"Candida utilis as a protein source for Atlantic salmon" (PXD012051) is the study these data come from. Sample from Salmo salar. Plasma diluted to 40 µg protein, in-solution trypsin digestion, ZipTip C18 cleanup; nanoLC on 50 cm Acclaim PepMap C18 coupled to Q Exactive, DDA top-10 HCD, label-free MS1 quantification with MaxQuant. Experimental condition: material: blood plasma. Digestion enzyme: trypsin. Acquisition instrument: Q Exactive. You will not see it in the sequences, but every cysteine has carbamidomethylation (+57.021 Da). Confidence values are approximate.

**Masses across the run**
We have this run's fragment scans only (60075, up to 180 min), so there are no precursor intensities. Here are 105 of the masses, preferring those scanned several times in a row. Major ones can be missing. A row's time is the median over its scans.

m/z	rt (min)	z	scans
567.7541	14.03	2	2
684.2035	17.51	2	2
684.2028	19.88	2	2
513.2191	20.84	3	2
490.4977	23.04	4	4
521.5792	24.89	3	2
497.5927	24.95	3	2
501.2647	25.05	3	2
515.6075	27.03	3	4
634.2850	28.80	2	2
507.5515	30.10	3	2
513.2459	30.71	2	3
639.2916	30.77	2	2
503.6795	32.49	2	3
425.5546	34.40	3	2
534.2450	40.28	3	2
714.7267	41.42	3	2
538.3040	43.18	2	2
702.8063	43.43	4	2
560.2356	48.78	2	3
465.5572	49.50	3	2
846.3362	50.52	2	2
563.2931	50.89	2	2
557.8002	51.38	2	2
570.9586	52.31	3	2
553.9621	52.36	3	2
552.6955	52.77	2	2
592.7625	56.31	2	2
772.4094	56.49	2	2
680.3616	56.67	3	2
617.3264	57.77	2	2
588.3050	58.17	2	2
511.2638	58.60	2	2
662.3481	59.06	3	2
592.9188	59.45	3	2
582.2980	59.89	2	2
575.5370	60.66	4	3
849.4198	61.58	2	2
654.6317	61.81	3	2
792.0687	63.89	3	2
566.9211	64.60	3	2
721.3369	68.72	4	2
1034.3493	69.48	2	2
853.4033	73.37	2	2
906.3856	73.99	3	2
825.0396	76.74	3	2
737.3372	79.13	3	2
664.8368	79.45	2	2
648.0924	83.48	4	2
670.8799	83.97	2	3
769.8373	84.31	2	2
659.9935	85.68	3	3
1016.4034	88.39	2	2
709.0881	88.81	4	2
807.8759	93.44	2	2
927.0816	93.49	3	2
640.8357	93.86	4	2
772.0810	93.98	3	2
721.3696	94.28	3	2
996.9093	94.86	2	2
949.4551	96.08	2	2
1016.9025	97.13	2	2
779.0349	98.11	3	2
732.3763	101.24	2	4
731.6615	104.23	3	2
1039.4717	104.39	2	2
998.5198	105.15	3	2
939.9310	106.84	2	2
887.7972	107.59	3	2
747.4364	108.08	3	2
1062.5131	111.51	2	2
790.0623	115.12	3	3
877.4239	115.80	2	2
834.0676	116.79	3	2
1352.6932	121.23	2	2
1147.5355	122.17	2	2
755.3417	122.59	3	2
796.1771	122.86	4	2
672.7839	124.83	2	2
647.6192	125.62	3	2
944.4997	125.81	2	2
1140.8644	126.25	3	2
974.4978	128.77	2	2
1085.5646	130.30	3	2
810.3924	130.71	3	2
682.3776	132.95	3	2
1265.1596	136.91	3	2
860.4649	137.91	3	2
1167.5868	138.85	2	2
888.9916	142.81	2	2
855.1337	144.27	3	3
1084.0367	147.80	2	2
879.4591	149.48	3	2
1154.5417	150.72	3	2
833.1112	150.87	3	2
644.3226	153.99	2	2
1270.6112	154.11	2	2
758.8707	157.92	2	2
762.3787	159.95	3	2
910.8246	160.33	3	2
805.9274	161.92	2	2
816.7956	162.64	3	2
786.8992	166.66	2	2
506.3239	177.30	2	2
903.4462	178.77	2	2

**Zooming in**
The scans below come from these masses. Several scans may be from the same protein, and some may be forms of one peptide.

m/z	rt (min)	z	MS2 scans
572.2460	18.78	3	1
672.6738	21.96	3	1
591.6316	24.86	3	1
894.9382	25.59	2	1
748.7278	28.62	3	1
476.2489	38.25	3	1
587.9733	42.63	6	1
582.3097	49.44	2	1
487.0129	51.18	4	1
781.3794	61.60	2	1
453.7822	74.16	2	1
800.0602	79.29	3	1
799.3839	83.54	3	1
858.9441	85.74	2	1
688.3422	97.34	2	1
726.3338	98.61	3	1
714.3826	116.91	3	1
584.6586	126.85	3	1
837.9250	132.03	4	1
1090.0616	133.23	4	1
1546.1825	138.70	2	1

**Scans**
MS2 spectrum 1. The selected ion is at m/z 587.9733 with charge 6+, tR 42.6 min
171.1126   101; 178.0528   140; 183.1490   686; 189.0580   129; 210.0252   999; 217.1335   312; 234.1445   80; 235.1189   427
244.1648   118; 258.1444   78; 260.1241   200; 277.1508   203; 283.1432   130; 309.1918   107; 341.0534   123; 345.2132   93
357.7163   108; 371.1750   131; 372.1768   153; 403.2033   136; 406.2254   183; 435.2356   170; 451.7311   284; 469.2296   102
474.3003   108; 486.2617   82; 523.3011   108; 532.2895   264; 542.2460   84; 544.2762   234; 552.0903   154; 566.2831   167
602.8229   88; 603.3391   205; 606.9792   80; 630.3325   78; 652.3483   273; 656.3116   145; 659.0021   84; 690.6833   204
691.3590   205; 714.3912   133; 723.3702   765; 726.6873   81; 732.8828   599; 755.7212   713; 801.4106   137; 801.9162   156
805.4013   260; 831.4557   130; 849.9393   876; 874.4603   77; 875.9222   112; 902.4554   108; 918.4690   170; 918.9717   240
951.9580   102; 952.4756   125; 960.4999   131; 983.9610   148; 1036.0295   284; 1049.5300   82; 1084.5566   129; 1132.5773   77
Explained peaks:
523.3011 y5
602.8229 y11++
732.8828 y13++
801.4106 y14++
849.9393 y15++
918.4690 y16++
690.6833 y18+++
1132.5773 y20++
630.3325 b11++
1084.5566 b29+++
183.1490 a2
371.1750 int(PLC)
372.1768 int(PHH)
435.2356 int(PSIH)
469.2296 int(PPHH)
532.2895 int(PPSIH)
566.2831 int(PPPHH)
801.9162 y14++ 13C
918.9717 y16++ 13C
Best match: IPPSIHPLCPFPPPHHPHPYPRPHGHGPPPR
ID confidence: probable
From: Alpha-2-HS-glycoprotein 1 (ahsg1, A0A1S3KKE9)

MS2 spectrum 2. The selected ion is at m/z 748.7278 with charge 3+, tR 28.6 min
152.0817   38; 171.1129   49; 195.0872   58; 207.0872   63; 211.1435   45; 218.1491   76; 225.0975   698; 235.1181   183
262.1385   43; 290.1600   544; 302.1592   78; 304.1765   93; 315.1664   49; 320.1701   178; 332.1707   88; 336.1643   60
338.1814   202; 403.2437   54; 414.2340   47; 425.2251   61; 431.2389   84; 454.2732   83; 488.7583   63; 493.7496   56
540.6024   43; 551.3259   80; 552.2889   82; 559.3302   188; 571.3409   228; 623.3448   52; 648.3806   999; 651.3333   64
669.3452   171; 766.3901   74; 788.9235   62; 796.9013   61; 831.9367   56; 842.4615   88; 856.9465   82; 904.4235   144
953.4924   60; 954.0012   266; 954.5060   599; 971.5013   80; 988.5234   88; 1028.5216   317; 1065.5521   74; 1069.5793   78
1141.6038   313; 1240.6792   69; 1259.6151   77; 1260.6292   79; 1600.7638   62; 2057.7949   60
Explained peaks:
218.1491 y2
454.2732 y4
551.3259 y5
648.3806 y6
842.4615 y8
971.5013 y9
1028.5216 y10
1141.6038 y11
1240.6792 y12
856.9465 y16++
954.0012 y18++
225.0975 b2
338.1814 b3
669.3452 b6
766.3901 b7
552.2889 b10++
953.4924 y9-H2O
207.0872 b2-H2O
320.1701 b3-H2O
651.3333 b6-H2O
425.2251 b8-H2O++
493.7496 b9-H2O++
171.1129 int(LG)
195.0872 int(GH)
211.1435 int(LP)
235.1181 int(PH)
332.1707 int(PPH)
336.1643 int(HPT)
431.2389 int(PPHV)
559.3302 int(PPHVK)
954.5060 y18++ 13C
Best match: HSLPPHPTHVLGEGHPPHVKA
ID confidence: confident
From: Alpha-2-HS-glycoprotein 1 (ahsg1, A0A1S3KKE9)

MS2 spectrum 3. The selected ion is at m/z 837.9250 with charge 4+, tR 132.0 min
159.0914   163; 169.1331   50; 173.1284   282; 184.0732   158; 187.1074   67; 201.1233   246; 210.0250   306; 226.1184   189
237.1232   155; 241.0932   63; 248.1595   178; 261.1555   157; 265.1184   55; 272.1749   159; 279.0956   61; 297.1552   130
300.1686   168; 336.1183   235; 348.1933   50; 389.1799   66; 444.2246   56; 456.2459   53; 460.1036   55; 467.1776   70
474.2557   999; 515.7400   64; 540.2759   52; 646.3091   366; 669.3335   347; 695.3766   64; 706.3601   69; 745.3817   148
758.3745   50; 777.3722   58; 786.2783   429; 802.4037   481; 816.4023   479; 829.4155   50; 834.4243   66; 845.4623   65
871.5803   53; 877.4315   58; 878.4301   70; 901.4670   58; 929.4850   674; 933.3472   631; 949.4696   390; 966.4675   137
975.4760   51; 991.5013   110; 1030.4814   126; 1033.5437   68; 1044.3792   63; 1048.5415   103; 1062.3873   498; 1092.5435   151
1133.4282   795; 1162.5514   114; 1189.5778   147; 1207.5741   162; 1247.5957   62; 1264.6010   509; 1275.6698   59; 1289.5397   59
Explained peaks:
261.1555 y2
646.3091 y6
745.3817 y7
802.4037 y8
949.4696 y9
1048.5415 y10
201.1233 b2
173.1284 a2
Best match: SLLGYSTSALDQTDDKLLDVYVFGVGDNVNK isolated at M+2
ID confidence: possible
From: C3/C5 convertase (si:ch1073-280e3.1, A0A1S3NRD5), if the peptide is right

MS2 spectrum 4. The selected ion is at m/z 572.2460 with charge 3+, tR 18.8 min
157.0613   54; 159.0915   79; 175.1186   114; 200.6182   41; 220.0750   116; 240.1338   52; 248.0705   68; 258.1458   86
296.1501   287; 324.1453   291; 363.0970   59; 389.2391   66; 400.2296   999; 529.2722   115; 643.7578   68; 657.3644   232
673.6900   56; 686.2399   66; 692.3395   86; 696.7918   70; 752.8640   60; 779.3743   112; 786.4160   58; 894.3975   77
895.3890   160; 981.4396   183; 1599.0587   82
Explained peaks:
175.1186 y1
400.2296 y4
200.6182 y4++
529.2722 y5
657.3644 y6
786.4160 y7
324.1453 b2
686.2399 b5
296.1501 a2
240.1338 int(EK-H2O)
258.1458 int(EK)
159.0915 immonium W
Best match: HWSCDENEKEPGAR
ID confidence: confident
From: Alpha-2-HS-glycoprotein 1 (ahsg1, A0A1S3KKE9)
Probable co-eluting peptide: CSDSTSDLEK/2 at m/z 571.24, with b2 248.0705, b3 363.0970, y3 389.2391, y7 779.3743, y8 894.3975, y9 981.4396

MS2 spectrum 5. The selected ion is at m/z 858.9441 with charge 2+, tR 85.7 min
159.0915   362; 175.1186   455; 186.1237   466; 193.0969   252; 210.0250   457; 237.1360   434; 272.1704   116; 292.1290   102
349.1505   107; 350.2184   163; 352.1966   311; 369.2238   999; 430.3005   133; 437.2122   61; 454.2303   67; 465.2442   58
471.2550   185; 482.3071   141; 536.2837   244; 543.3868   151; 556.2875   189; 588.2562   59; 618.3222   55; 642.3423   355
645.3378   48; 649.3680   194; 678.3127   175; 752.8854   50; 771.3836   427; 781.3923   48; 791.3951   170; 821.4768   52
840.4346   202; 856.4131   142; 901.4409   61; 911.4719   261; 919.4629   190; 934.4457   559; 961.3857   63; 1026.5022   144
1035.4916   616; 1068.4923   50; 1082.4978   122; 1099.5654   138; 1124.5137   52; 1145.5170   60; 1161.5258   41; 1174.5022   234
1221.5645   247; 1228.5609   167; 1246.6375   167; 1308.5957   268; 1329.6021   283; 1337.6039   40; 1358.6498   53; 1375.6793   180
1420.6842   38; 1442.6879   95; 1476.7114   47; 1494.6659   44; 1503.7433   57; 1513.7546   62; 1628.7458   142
Explained peaks:
430.3005 y4
543.3868 y5
821.4768 y7
1099.5654 y9
1246.6375 y10
1375.6793 y11
471.2550 b4
618.3222 b5
781.3923 b6
1174.5022 b9
454.2303 b4-NH3
186.1237 a2
Best match: NVKEFYDYDIALVK
ID confidence: confident
From: C3/C5 convertase (si:ch1073-280e3.1, A0A1S3NRD5)
Probable co-eluting peptide: KFTGDEIQYGQSWTYECLPPR/3 at m/z 859.07, with y1 175.1186, y2 272.1704, y3 369.2238, y4 482.3071, y5 642.3423, b6 678.3127, y6 771.3836, b7 791.3951, y7 934.4457, y8 1035.4916, y9 1221.5645, y10 1308.5957

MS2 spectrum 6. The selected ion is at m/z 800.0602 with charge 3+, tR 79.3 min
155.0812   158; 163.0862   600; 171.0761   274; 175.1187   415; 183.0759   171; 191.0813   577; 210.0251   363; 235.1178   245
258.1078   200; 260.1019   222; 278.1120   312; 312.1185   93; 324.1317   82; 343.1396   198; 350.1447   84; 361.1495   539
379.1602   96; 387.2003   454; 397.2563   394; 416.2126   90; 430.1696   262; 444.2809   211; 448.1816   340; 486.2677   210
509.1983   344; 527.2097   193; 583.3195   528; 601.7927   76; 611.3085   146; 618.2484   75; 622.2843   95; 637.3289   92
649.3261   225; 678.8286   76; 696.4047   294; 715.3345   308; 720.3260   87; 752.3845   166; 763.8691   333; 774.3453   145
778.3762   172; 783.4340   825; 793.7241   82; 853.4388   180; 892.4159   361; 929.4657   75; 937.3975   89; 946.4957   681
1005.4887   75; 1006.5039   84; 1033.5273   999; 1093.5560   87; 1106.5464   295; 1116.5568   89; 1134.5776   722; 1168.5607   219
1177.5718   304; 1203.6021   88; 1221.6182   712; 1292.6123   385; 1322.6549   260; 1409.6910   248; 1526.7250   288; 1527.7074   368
Explained peaks:
175.1187 y1
387.2003 y3
486.2677 y4
649.3261 y5
778.3762 y6
892.4159 y7
1005.4887 y8
1106.5464 y9
1177.5718 y10
1292.6123 y11
715.3345 y12++
1526.7250 y13
763.8691 y13++
183.0759 b2-NH3
312.1185 b3-NH3
527.2097 b5-NH3
752.3845 b7-H2O
853.4388 b8-H2O
601.7927 b11-H2O++
793.7241 precursor-H2O+++
324.1317 int(HDA)
350.1447 int(PHD)
Best match: QAENTLLTPHDATLNEYVPDR isolated at M+1
ID confidence: probable
From: C3/C5 convertase (si:ch1073-280e3.1, A0A1S3NRD5)

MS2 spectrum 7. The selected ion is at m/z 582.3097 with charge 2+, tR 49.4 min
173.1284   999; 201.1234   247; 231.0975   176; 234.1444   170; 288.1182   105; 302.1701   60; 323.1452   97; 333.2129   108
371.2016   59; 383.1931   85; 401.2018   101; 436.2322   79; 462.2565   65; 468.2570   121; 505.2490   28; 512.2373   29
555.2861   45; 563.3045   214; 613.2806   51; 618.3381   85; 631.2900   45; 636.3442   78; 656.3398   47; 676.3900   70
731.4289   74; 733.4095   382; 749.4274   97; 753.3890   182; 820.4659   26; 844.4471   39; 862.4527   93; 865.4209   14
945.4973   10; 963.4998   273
Explained peaks:
234.1444 y2
333.2129 y3
462.2565 y4
563.3045 y5
676.3900 y6
733.4095 y7
862.4527 y8
963.4998 y9
201.1234 b2
302.1701 b3
844.4471 y8-H2O
945.4973 y9-H2O
173.1284 a2
231.0975 int(TE)
288.1182 int(TEG)
401.2018 int(ITEG)
Best match: SITEGITEVSK
ID confidence: confident
From: Alpha-2-HS-glycoprotein 1 (ahsg1, A0A1S3KKE9)

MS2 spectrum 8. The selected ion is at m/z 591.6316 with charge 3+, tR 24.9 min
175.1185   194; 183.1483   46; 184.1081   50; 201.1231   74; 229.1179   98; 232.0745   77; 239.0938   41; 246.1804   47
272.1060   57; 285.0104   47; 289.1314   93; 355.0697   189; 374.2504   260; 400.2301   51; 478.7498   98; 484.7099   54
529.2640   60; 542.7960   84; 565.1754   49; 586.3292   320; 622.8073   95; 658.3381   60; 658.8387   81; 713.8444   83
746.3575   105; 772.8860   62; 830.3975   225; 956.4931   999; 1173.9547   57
Explained peaks:
175.1185 y1
374.2504 y3
586.3292 y5
746.3575 y6
956.4931 y8
478.7498 y8++
542.7960 y9++
622.8073 y10++
658.3381 y11++
772.8860 y13++
830.3975 y14++
229.1179 b2
529.2640 b5
713.8444 y12-NH3++
201.1231 a2
232.0745 int(AC)
289.1314 int(CK)
658.8387 y11++ 13C
Best match: IDTQACKPLCPDKAR
ID confidence: confident
From: Alpha-2-HS-glycoprotein 1 (ahsg1, A0A1S3KKE9)

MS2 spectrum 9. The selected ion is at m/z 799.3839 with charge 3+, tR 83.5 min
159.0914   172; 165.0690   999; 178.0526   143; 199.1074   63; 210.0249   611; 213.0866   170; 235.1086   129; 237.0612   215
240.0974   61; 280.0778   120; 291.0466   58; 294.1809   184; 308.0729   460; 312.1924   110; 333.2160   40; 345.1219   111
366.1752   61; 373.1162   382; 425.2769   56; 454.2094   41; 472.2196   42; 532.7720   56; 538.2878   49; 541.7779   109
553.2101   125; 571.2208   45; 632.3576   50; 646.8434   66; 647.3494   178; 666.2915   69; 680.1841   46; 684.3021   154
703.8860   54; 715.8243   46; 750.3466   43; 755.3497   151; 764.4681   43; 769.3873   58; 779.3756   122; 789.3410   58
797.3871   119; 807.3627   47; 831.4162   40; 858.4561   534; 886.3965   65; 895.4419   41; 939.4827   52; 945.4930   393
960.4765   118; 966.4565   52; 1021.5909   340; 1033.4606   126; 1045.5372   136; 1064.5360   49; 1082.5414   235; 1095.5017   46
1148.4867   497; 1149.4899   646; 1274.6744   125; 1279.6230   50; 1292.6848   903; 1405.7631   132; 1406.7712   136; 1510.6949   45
Explained peaks:
333.2160 y3
632.3576 y6
858.4561 y8
945.4930 y9
1082.5414 y10
541.7779 y10++
1292.6848 y12
646.8434 y12++
1405.7631 y13
308.0729 b2
680.1841 b5
1064.5360 y10-H2O
532.7720 y10-H2O++
1274.6744 y12-H2O
280.0778 a2
294.1809 int(PTL-H2O)
312.1924 int(PTL)
373.1162 int(CPD)
425.2769 int(PTLL)
472.2196 int(CPTL)
571.2208 int(PDCPT)
684.3021 int(PDCPTL)
1406.7712 y13 13C
Best match: M(+15.99)CPDCPTLLPLHSPEGLESVK
ID confidence: probable
From: Alpha-2-HS-glycoprotein 1 (ahsg1, A0A1S3KKE9)

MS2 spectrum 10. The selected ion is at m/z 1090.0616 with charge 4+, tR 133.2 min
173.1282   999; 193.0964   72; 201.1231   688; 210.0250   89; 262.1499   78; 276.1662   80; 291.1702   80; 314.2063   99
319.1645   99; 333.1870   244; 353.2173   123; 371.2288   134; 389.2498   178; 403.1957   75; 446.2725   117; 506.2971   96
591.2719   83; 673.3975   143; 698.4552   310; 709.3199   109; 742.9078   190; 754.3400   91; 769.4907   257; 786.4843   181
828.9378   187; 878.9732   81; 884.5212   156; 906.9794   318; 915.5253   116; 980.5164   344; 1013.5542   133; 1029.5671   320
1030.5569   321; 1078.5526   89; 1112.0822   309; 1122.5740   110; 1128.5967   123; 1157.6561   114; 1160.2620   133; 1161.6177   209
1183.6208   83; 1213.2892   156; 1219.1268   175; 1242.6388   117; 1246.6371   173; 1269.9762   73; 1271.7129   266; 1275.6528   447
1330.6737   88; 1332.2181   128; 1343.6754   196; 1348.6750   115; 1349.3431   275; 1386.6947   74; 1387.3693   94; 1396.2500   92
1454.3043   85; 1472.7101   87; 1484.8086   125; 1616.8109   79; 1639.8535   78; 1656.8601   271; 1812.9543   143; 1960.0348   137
Explained peaks:
262.1499 y2
333.1870 y3
446.2725 y4
673.3975 y6
786.4843 y7
915.5253 y8
1029.5671 y9
1157.6561 y10
1271.7129 y11
1484.8086 y13
742.9078 y13++
1656.8601 y15
828.9378 y15++
1812.9543 y17
906.9794 y17++
1960.0348 y18
980.5164 y18++
1183.6208 y32+++
1348.6750 y37+++
201.1231 b2
314.2063 b3
371.2288 b4
1639.8535 y15-NH3
1616.8109 y29-NH3++
353.2173 b4-H2O
173.1282 a2
Best match: SLLGYSTSALDQTDDKLLDVYVFGVGDNVNKNELNLIASR
ID confidence: probable
From: C3/C5 convertase (si:ch1073-280e3.1, A0A1S3NRD5)

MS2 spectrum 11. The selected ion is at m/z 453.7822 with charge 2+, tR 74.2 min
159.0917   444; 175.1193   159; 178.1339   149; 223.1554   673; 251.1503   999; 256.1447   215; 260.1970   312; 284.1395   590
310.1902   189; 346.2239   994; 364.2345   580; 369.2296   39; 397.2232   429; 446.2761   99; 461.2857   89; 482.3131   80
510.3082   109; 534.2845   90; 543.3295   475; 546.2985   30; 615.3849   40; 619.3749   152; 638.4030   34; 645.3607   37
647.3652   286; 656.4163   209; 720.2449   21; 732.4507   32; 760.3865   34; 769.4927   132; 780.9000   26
Explained peaks:
260.1970 y2
446.2761 y3
543.3295 y4
656.4163 y5
769.4927 y6
251.1503 b2
364.2345 b3
461.2857 b4
647.3652 b5
346.2239 b3-H2O
223.1554 a2
619.3749 a5
256.1447 int(PW-CO)
284.1395 int(PW)
397.2232 int(LPW)
510.3082 int(LLPW)
159.0917 immonium W
Best match: HLLPWLK
ID confidence: confident
From: C3/C5 convertase (si:ch1073-280e3.1, A0A1S3NRD5)

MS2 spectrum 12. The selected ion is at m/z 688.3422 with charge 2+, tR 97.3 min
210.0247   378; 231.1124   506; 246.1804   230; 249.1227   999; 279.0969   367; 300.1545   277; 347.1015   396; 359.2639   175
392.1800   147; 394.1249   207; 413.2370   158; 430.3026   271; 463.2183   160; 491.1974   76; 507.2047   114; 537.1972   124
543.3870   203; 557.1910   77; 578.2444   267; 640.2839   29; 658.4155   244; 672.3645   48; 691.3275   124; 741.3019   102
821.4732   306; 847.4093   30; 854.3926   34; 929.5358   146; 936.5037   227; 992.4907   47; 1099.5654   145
Relative to scan 5, this peptide measures about 341.20 Da lighter. The peaks in common include scan 5's y4, y5, y7 and y9.
Explained peaks:
246.1804 y2
359.2639 y3
430.3026 y4
543.3870 y5
658.4155 y6
821.4732 y7
936.5037 y8
1099.5654 y9
537.1972 b4-H2O
249.1227 a2
279.0969 int(YD)
300.1545 int(DIA)
392.1800 int(YDI)
394.1249 int(DYD)
413.2370 int(DIAL)
463.2183 int(YDIA)
507.2047 int(DYDI)
557.1910 int(YDYD)
Best match: EFYDYDIALVK
ID confidence: confident
From: C3/C5 convertase (si:ch1073-280e3.1, A0A1S3NRD5)

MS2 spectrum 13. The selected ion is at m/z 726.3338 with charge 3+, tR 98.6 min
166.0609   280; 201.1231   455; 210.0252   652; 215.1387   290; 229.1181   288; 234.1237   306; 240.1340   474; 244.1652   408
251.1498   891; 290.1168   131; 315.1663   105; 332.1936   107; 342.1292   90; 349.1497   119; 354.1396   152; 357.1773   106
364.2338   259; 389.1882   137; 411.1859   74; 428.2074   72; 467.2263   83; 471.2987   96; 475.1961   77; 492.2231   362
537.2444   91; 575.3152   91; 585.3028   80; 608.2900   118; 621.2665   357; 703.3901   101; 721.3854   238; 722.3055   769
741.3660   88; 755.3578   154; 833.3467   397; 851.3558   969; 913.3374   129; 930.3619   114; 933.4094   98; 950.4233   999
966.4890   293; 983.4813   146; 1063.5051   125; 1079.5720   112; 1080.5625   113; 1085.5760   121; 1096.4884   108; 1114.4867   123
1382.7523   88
Explained peaks:
332.1936 y3
492.2231 y4
621.2665 y5
851.3558 y7
950.4233 y8
1063.5051 y9
290.1168 b3
930.3619 b8
1114.4867 b10
201.1231 y2-NH3
315.1663 y3-NH3
475.1961 y4-NH3
833.3467 y7-H2O
913.3374 b8-NH3
229.1181 int(VE)
349.1497 int(YNA)
Best match: TGMYYNAELAIVETECNAK
ID confidence: confident
From: Alpha-2-HS-glycoprotein 1 (ahsg1, A0A1S3KKE9)

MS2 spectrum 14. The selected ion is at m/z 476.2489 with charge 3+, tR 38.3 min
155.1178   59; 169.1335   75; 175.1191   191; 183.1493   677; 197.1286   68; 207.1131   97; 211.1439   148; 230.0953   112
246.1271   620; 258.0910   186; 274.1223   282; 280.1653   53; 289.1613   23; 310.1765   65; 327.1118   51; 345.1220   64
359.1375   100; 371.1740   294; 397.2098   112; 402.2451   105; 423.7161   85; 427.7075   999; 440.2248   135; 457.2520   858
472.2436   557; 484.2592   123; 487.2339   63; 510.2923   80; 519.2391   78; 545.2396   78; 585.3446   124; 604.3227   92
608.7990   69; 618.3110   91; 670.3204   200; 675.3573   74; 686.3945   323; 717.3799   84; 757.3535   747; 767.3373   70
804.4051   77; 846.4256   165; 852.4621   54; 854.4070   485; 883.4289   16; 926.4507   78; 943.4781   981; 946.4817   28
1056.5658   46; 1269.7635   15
Explained peaks:
175.1191 y1
289.1613 y2
457.2520 y4
585.3446 y5
686.3945 y6
846.4256 y7
423.7161 y7++
943.4781 y8
472.2436 y8++
1056.5658 y9
608.7990 y10++
211.1439 b2
371.1740 b3
484.2592 b4
440.2248 y4-NH3
926.4507 y8-NH3
183.1493 a2
230.0953 int(PC-CO)
246.1271 int(IC-CO)
258.0910 int(PC)
274.1223 int(IC)
359.1375 int(PCT)
487.2339 int(PCTK)
Best match: PICLPCTKPANR
ID confidence: confident
From: C3/C5 convertase (si:ch1073-280e3.1, A0A1S3NRD5)

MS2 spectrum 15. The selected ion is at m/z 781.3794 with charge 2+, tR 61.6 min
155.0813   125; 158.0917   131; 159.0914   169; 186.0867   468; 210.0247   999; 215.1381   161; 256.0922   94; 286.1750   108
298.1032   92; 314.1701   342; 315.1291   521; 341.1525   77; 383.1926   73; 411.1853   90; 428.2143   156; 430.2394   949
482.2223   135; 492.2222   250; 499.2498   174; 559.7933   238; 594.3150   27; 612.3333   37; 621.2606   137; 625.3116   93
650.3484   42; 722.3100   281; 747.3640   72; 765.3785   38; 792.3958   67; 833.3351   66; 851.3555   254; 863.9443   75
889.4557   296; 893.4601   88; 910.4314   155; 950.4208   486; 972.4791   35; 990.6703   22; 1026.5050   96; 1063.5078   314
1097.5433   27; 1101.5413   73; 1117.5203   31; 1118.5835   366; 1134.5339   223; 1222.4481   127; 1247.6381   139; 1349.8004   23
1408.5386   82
Against scan 13, the neutral mass is about 615.24 Da lighter. The peaks in common include that scan's y4, y5, y7, y8 and y9. Moved by the same mass: scan 13's b8 to 315.1291 (b3 here), b10 to 499.2498 (b5 here).
Explained peaks:
492.2222 y4
621.2606 y5
722.3100 y6
851.3555 y7
950.4208 y8
1063.5078 y9
1134.5339 y10
1247.6381 y11
186.0867 b2
315.1291 b3
428.2143 b4
499.2498 b5
612.3333 b6
833.3351 y7-H2O
1117.5203 y10-NH3
298.1032 b3-NH3
411.1853 b4-NH3
482.2223 b5-NH3
158.0917 a2
314.1701 int(AEL)
Best match: NAELAIVETECNAK
ID confidence: confident
From: Alpha-2-HS-glycoprotein 1 (ahsg1, A0A1S3KKE9)

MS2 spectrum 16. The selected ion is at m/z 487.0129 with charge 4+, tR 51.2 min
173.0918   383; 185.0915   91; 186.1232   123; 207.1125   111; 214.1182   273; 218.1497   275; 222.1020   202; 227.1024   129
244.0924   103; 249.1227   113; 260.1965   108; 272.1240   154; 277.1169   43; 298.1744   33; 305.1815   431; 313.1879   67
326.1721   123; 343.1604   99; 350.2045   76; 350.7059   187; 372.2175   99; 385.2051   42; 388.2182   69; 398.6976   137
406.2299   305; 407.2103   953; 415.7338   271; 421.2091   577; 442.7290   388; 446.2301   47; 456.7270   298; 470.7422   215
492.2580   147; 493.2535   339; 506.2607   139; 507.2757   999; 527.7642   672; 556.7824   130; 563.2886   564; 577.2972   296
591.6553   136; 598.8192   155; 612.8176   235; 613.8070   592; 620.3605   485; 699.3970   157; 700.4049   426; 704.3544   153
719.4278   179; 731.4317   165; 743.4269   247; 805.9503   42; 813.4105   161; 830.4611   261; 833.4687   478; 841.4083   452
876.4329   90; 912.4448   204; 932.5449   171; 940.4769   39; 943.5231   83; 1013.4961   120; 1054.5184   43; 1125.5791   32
Explained peaks:
218.1497 y2
305.1815 y3
406.2299 y4
507.2757 y5
620.3605 y6
719.4278 y7
833.4687 y8
932.5449 y9
591.6553 y15+++
173.0918 b2
876.4329 b7
1013.4961 b8
556.7824 b9++
613.8070 b10++
388.2182 y4-H2O
313.1879 int(VNV)
492.2580 int(AYTR)
577.2972 int(RPWH)
Best match: TAYTRPWHVNVITTSAK
ID confidence: confident
From: C3/C5 convertase (si:ch1073-280e3.1, A0A1S3NRD5)

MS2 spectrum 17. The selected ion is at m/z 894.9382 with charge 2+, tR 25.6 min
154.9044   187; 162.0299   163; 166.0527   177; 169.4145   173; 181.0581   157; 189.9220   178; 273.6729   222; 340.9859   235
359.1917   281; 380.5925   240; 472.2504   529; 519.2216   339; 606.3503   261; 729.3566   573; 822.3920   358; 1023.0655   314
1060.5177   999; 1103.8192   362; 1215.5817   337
Explained peaks:
359.1917 y3
519.2216 y4
729.3566 y6
472.2504 b4
1060.5177 b9
Best match: SRIDTQACKPLCPDK
ID confidence: probable
From: Alpha-2-HS-glycoprotein 1 (ahsg1, A0A1S3KKE9)

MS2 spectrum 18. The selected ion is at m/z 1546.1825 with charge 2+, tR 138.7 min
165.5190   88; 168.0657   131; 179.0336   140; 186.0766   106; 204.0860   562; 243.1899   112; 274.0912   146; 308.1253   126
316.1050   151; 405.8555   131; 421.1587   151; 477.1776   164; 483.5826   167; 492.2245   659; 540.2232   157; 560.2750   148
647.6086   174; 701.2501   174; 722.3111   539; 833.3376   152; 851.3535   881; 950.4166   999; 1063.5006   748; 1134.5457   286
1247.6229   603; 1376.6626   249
Relative to scan 13, this peptide measures about 914.37 Da heavier. Recurring here: scan 13's y4, y7, y8 and y9.
Explained peaks:
492.2245 y4
722.3111 y6
851.3535 y7
950.4166 y8
1063.5006 y9
1134.5457 y10
1247.6229 y11
1376.6626 y12
833.3376 y7-H2O
308.1253 int(SGY)
421.1587 int(MMTG)
Best match: ITSGYMMMTGMYYNAELAIVETECNAK
ID confidence: probable
From: Alpha-2-HS-glycoprotein 1 (ahsg1, A0A1S3KKE9)

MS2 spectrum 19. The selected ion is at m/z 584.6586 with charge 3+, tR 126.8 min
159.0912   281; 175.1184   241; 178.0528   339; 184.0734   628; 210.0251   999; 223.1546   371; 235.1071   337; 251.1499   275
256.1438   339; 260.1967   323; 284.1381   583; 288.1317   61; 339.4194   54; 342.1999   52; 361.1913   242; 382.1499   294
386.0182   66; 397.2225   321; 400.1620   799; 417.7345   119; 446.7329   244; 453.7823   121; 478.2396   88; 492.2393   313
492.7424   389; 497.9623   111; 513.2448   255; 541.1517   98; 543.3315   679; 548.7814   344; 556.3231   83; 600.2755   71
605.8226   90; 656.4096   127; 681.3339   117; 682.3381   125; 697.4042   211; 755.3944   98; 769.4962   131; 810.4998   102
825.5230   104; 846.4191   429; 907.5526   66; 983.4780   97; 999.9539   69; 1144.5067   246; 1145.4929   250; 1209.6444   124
Relative to scan 11, this peptide measures about 845.40 Da heavier. Shared peaks include that scan's y2, y4, y5 and y6. Moved by the same mass: that scan's b3 to 1209.6444 (b10 here).
Explained peaks:
260.1967 y2
543.3315 y4
656.4096 y5
769.4962 y6
453.7823 y7++
400.1620 b3
513.2448 b4
600.2755 b5
846.4191 b7
983.4780 b8
492.2393 b8++
548.7814 b9++
1209.6444 b10
382.1499 b3-H2O
681.3339 b6-H2O
235.1071 a2
223.1546 int(HI-CO)
251.1499 int(HI)
256.1438 int(PW-CO)
284.1381 int(PW)
397.2225 int(LPW)
159.0912 immonium W
492.7424 b8++ 13C
Best match: DFHISVFHLLPWLK
ID confidence: confident
From: C3/C5 convertase (si:ch1073-280e3.1, A0A1S3NRD5)

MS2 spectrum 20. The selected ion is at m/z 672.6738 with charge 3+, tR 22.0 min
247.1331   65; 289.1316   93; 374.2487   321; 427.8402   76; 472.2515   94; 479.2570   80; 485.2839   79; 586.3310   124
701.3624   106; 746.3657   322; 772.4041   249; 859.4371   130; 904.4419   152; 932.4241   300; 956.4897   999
Against scan 17, this peptide measures about 227.14 Da heavier. Shared peaks include that scan's b4. Shifted by that mass: that scan's y3 to 586.3310 (y5 here), y4 to 746.3657 (y6 here), y6 to 956.4897 (y8 here).
Explained peaks:
374.2487 y3
586.3310 y5
746.3657 y6
859.4371 y7
956.4897 y8
472.2515 b4
701.3624 b6
772.4041 b7
932.4241 b8
289.1316 int(CK)
Best match: SRIDTQACKPLCPDKAR
ID confidence: confident
From: Alpha-2-HS-glycoprotein 1 (ahsg1, A0A1S3KKE9)

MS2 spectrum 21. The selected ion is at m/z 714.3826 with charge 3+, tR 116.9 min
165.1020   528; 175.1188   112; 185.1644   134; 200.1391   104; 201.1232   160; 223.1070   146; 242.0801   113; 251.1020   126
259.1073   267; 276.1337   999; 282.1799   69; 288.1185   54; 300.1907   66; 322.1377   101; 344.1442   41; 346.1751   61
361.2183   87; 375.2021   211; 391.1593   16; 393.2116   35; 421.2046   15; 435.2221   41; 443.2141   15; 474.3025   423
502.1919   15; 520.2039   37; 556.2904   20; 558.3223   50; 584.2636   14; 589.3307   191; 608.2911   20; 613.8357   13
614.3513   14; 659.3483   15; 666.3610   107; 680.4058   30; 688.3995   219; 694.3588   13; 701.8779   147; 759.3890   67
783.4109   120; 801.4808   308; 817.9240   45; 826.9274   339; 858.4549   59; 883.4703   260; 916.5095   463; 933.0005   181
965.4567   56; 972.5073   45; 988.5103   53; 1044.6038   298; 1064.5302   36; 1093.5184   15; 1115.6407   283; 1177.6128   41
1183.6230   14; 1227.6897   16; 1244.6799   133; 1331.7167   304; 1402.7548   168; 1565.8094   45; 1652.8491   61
Explained peaks:
175.1188 y1
361.2183 y3
474.3025 y4
589.3307 y5
688.3995 y6
801.4808 y7
916.5095 y8
1044.6038 y9
1115.6407 y10
558.3223 y10++
1244.6799 y11
1331.7167 y12
666.3610 y12++
1402.7548 y13
701.8779 y13++
1565.8094 y14
783.4109 y14++
1652.8491 y15
826.9274 y15++
883.4703 y16++
933.0005 y17++
276.1337 b2
375.2021 b3
613.8357 y11-H2O++
817.9240 y15-H2O++
988.5103 y18-NH3++
259.1073 b2-NH3
200.1391 int(AK)
201.1232 int(IS)
223.1070 int(SY-CO)
251.1020 int(SY)
282.1799 int(VIS-H2O)
288.1185 int(ASQ(+0.98))
300.1907 int(VIS)
322.1377 int(SYA)
435.2221 int(ISYA)
443.2141 int(DIVD)
Best match: FQVISYASQ(+0.98)AKDIVDIVSR isolated at M+1
ID confidence: probable
From: C3/C5 convertase (si:ch1073-280e3.1, A0A1S3NRD5)

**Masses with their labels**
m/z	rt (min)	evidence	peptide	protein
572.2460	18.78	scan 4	HWSCDENEKEPGAR	ahsg1
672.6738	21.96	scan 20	SRIDTQACKPLCPDKAR	ahsg1
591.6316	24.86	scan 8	IDTQACKPLCPDKAR	ahsg1
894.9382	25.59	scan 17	SRIDTQACKPLCPDK	ahsg1
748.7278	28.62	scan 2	HSLPPHPTHVLGEGHPPHVKA	ahsg1
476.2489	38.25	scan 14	PICLPCTKPANR	C3/C5 convertase (A0A1S3NRD5)
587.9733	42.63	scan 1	IPPSIHPLCPFPPPHHPHPYPRPHGHGPPPR	ahsg1
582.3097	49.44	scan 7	SITEGITEVSK	ahsg1
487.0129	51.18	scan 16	TAYTRPWHVNVITTSAK	C3/C5 convertase (A0A1S3NRD5)
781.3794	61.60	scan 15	NAELAIVETECNAK	ahsg1
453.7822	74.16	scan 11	HLLPWLK	C3/C5 convertase (A0A1S3NRD5)
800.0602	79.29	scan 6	QAENTLLTPHDATLNEYVPDR isolated at M+1	C3/C5 convertase (A0A1S3NRD5)
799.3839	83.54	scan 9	M(+15.99)CPDCPTLLPLHSPEGLESVK	ahsg1
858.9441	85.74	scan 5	NVKEFYDYDIALVK	C3/C5 convertase (A0A1S3NRD5)
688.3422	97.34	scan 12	EFYDYDIALVK	C3/C5 convertase (A0A1S3NRD5)
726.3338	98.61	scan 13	TGMYYNAELAIVETECNAK	ahsg1
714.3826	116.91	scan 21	FQVISYASQ(+0.98)AKDIVDIVSR isolated at M+1	C3/C5 convertase (A0A1S3NRD5)
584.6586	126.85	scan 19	DFHISVFHLLPWLK	C3/C5 convertase (A0A1S3NRD5)
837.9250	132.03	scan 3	SLLGYSTSALDQTDDKLLDVYVFGVGDNVNK isolated at M+2 (uncertain)	C3/C5 convertase (A0A1S3NRD5), if the peptide is right
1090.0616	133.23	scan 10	SLLGYSTSALDQTDDKLLDVYVFGVGDNVNKNELNLIASR	C3/C5 convertase (A0A1S3NRD5)
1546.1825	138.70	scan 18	ITSGYMMMTGMYYNAELAIVETECNAK	ahsg1

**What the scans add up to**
- Scans 1, 2, 4, 7, 8, 9, 13, 15, 17, 18 and 20: 11 peptides of Alpha-2-HS-glycoprotein 1 (ahsg1, A0A1S3KKE9). These scans cover residues 33-46, 122-132, 148-168, 192-235 and 346-397 of its 397 residues.
- Scans 5, 6, 10, 11, 12, 14, 16, 19 and 21: 9 peptides of C3/C5 convertase (si:ch1073-280e3.1, A0A1S3NRD5). These scans cover residues 333-351, 435-474, 525-541, 608-621, 633-644, 700-720 and 781-794 of its 808 residues. Scan 3 may belong here too.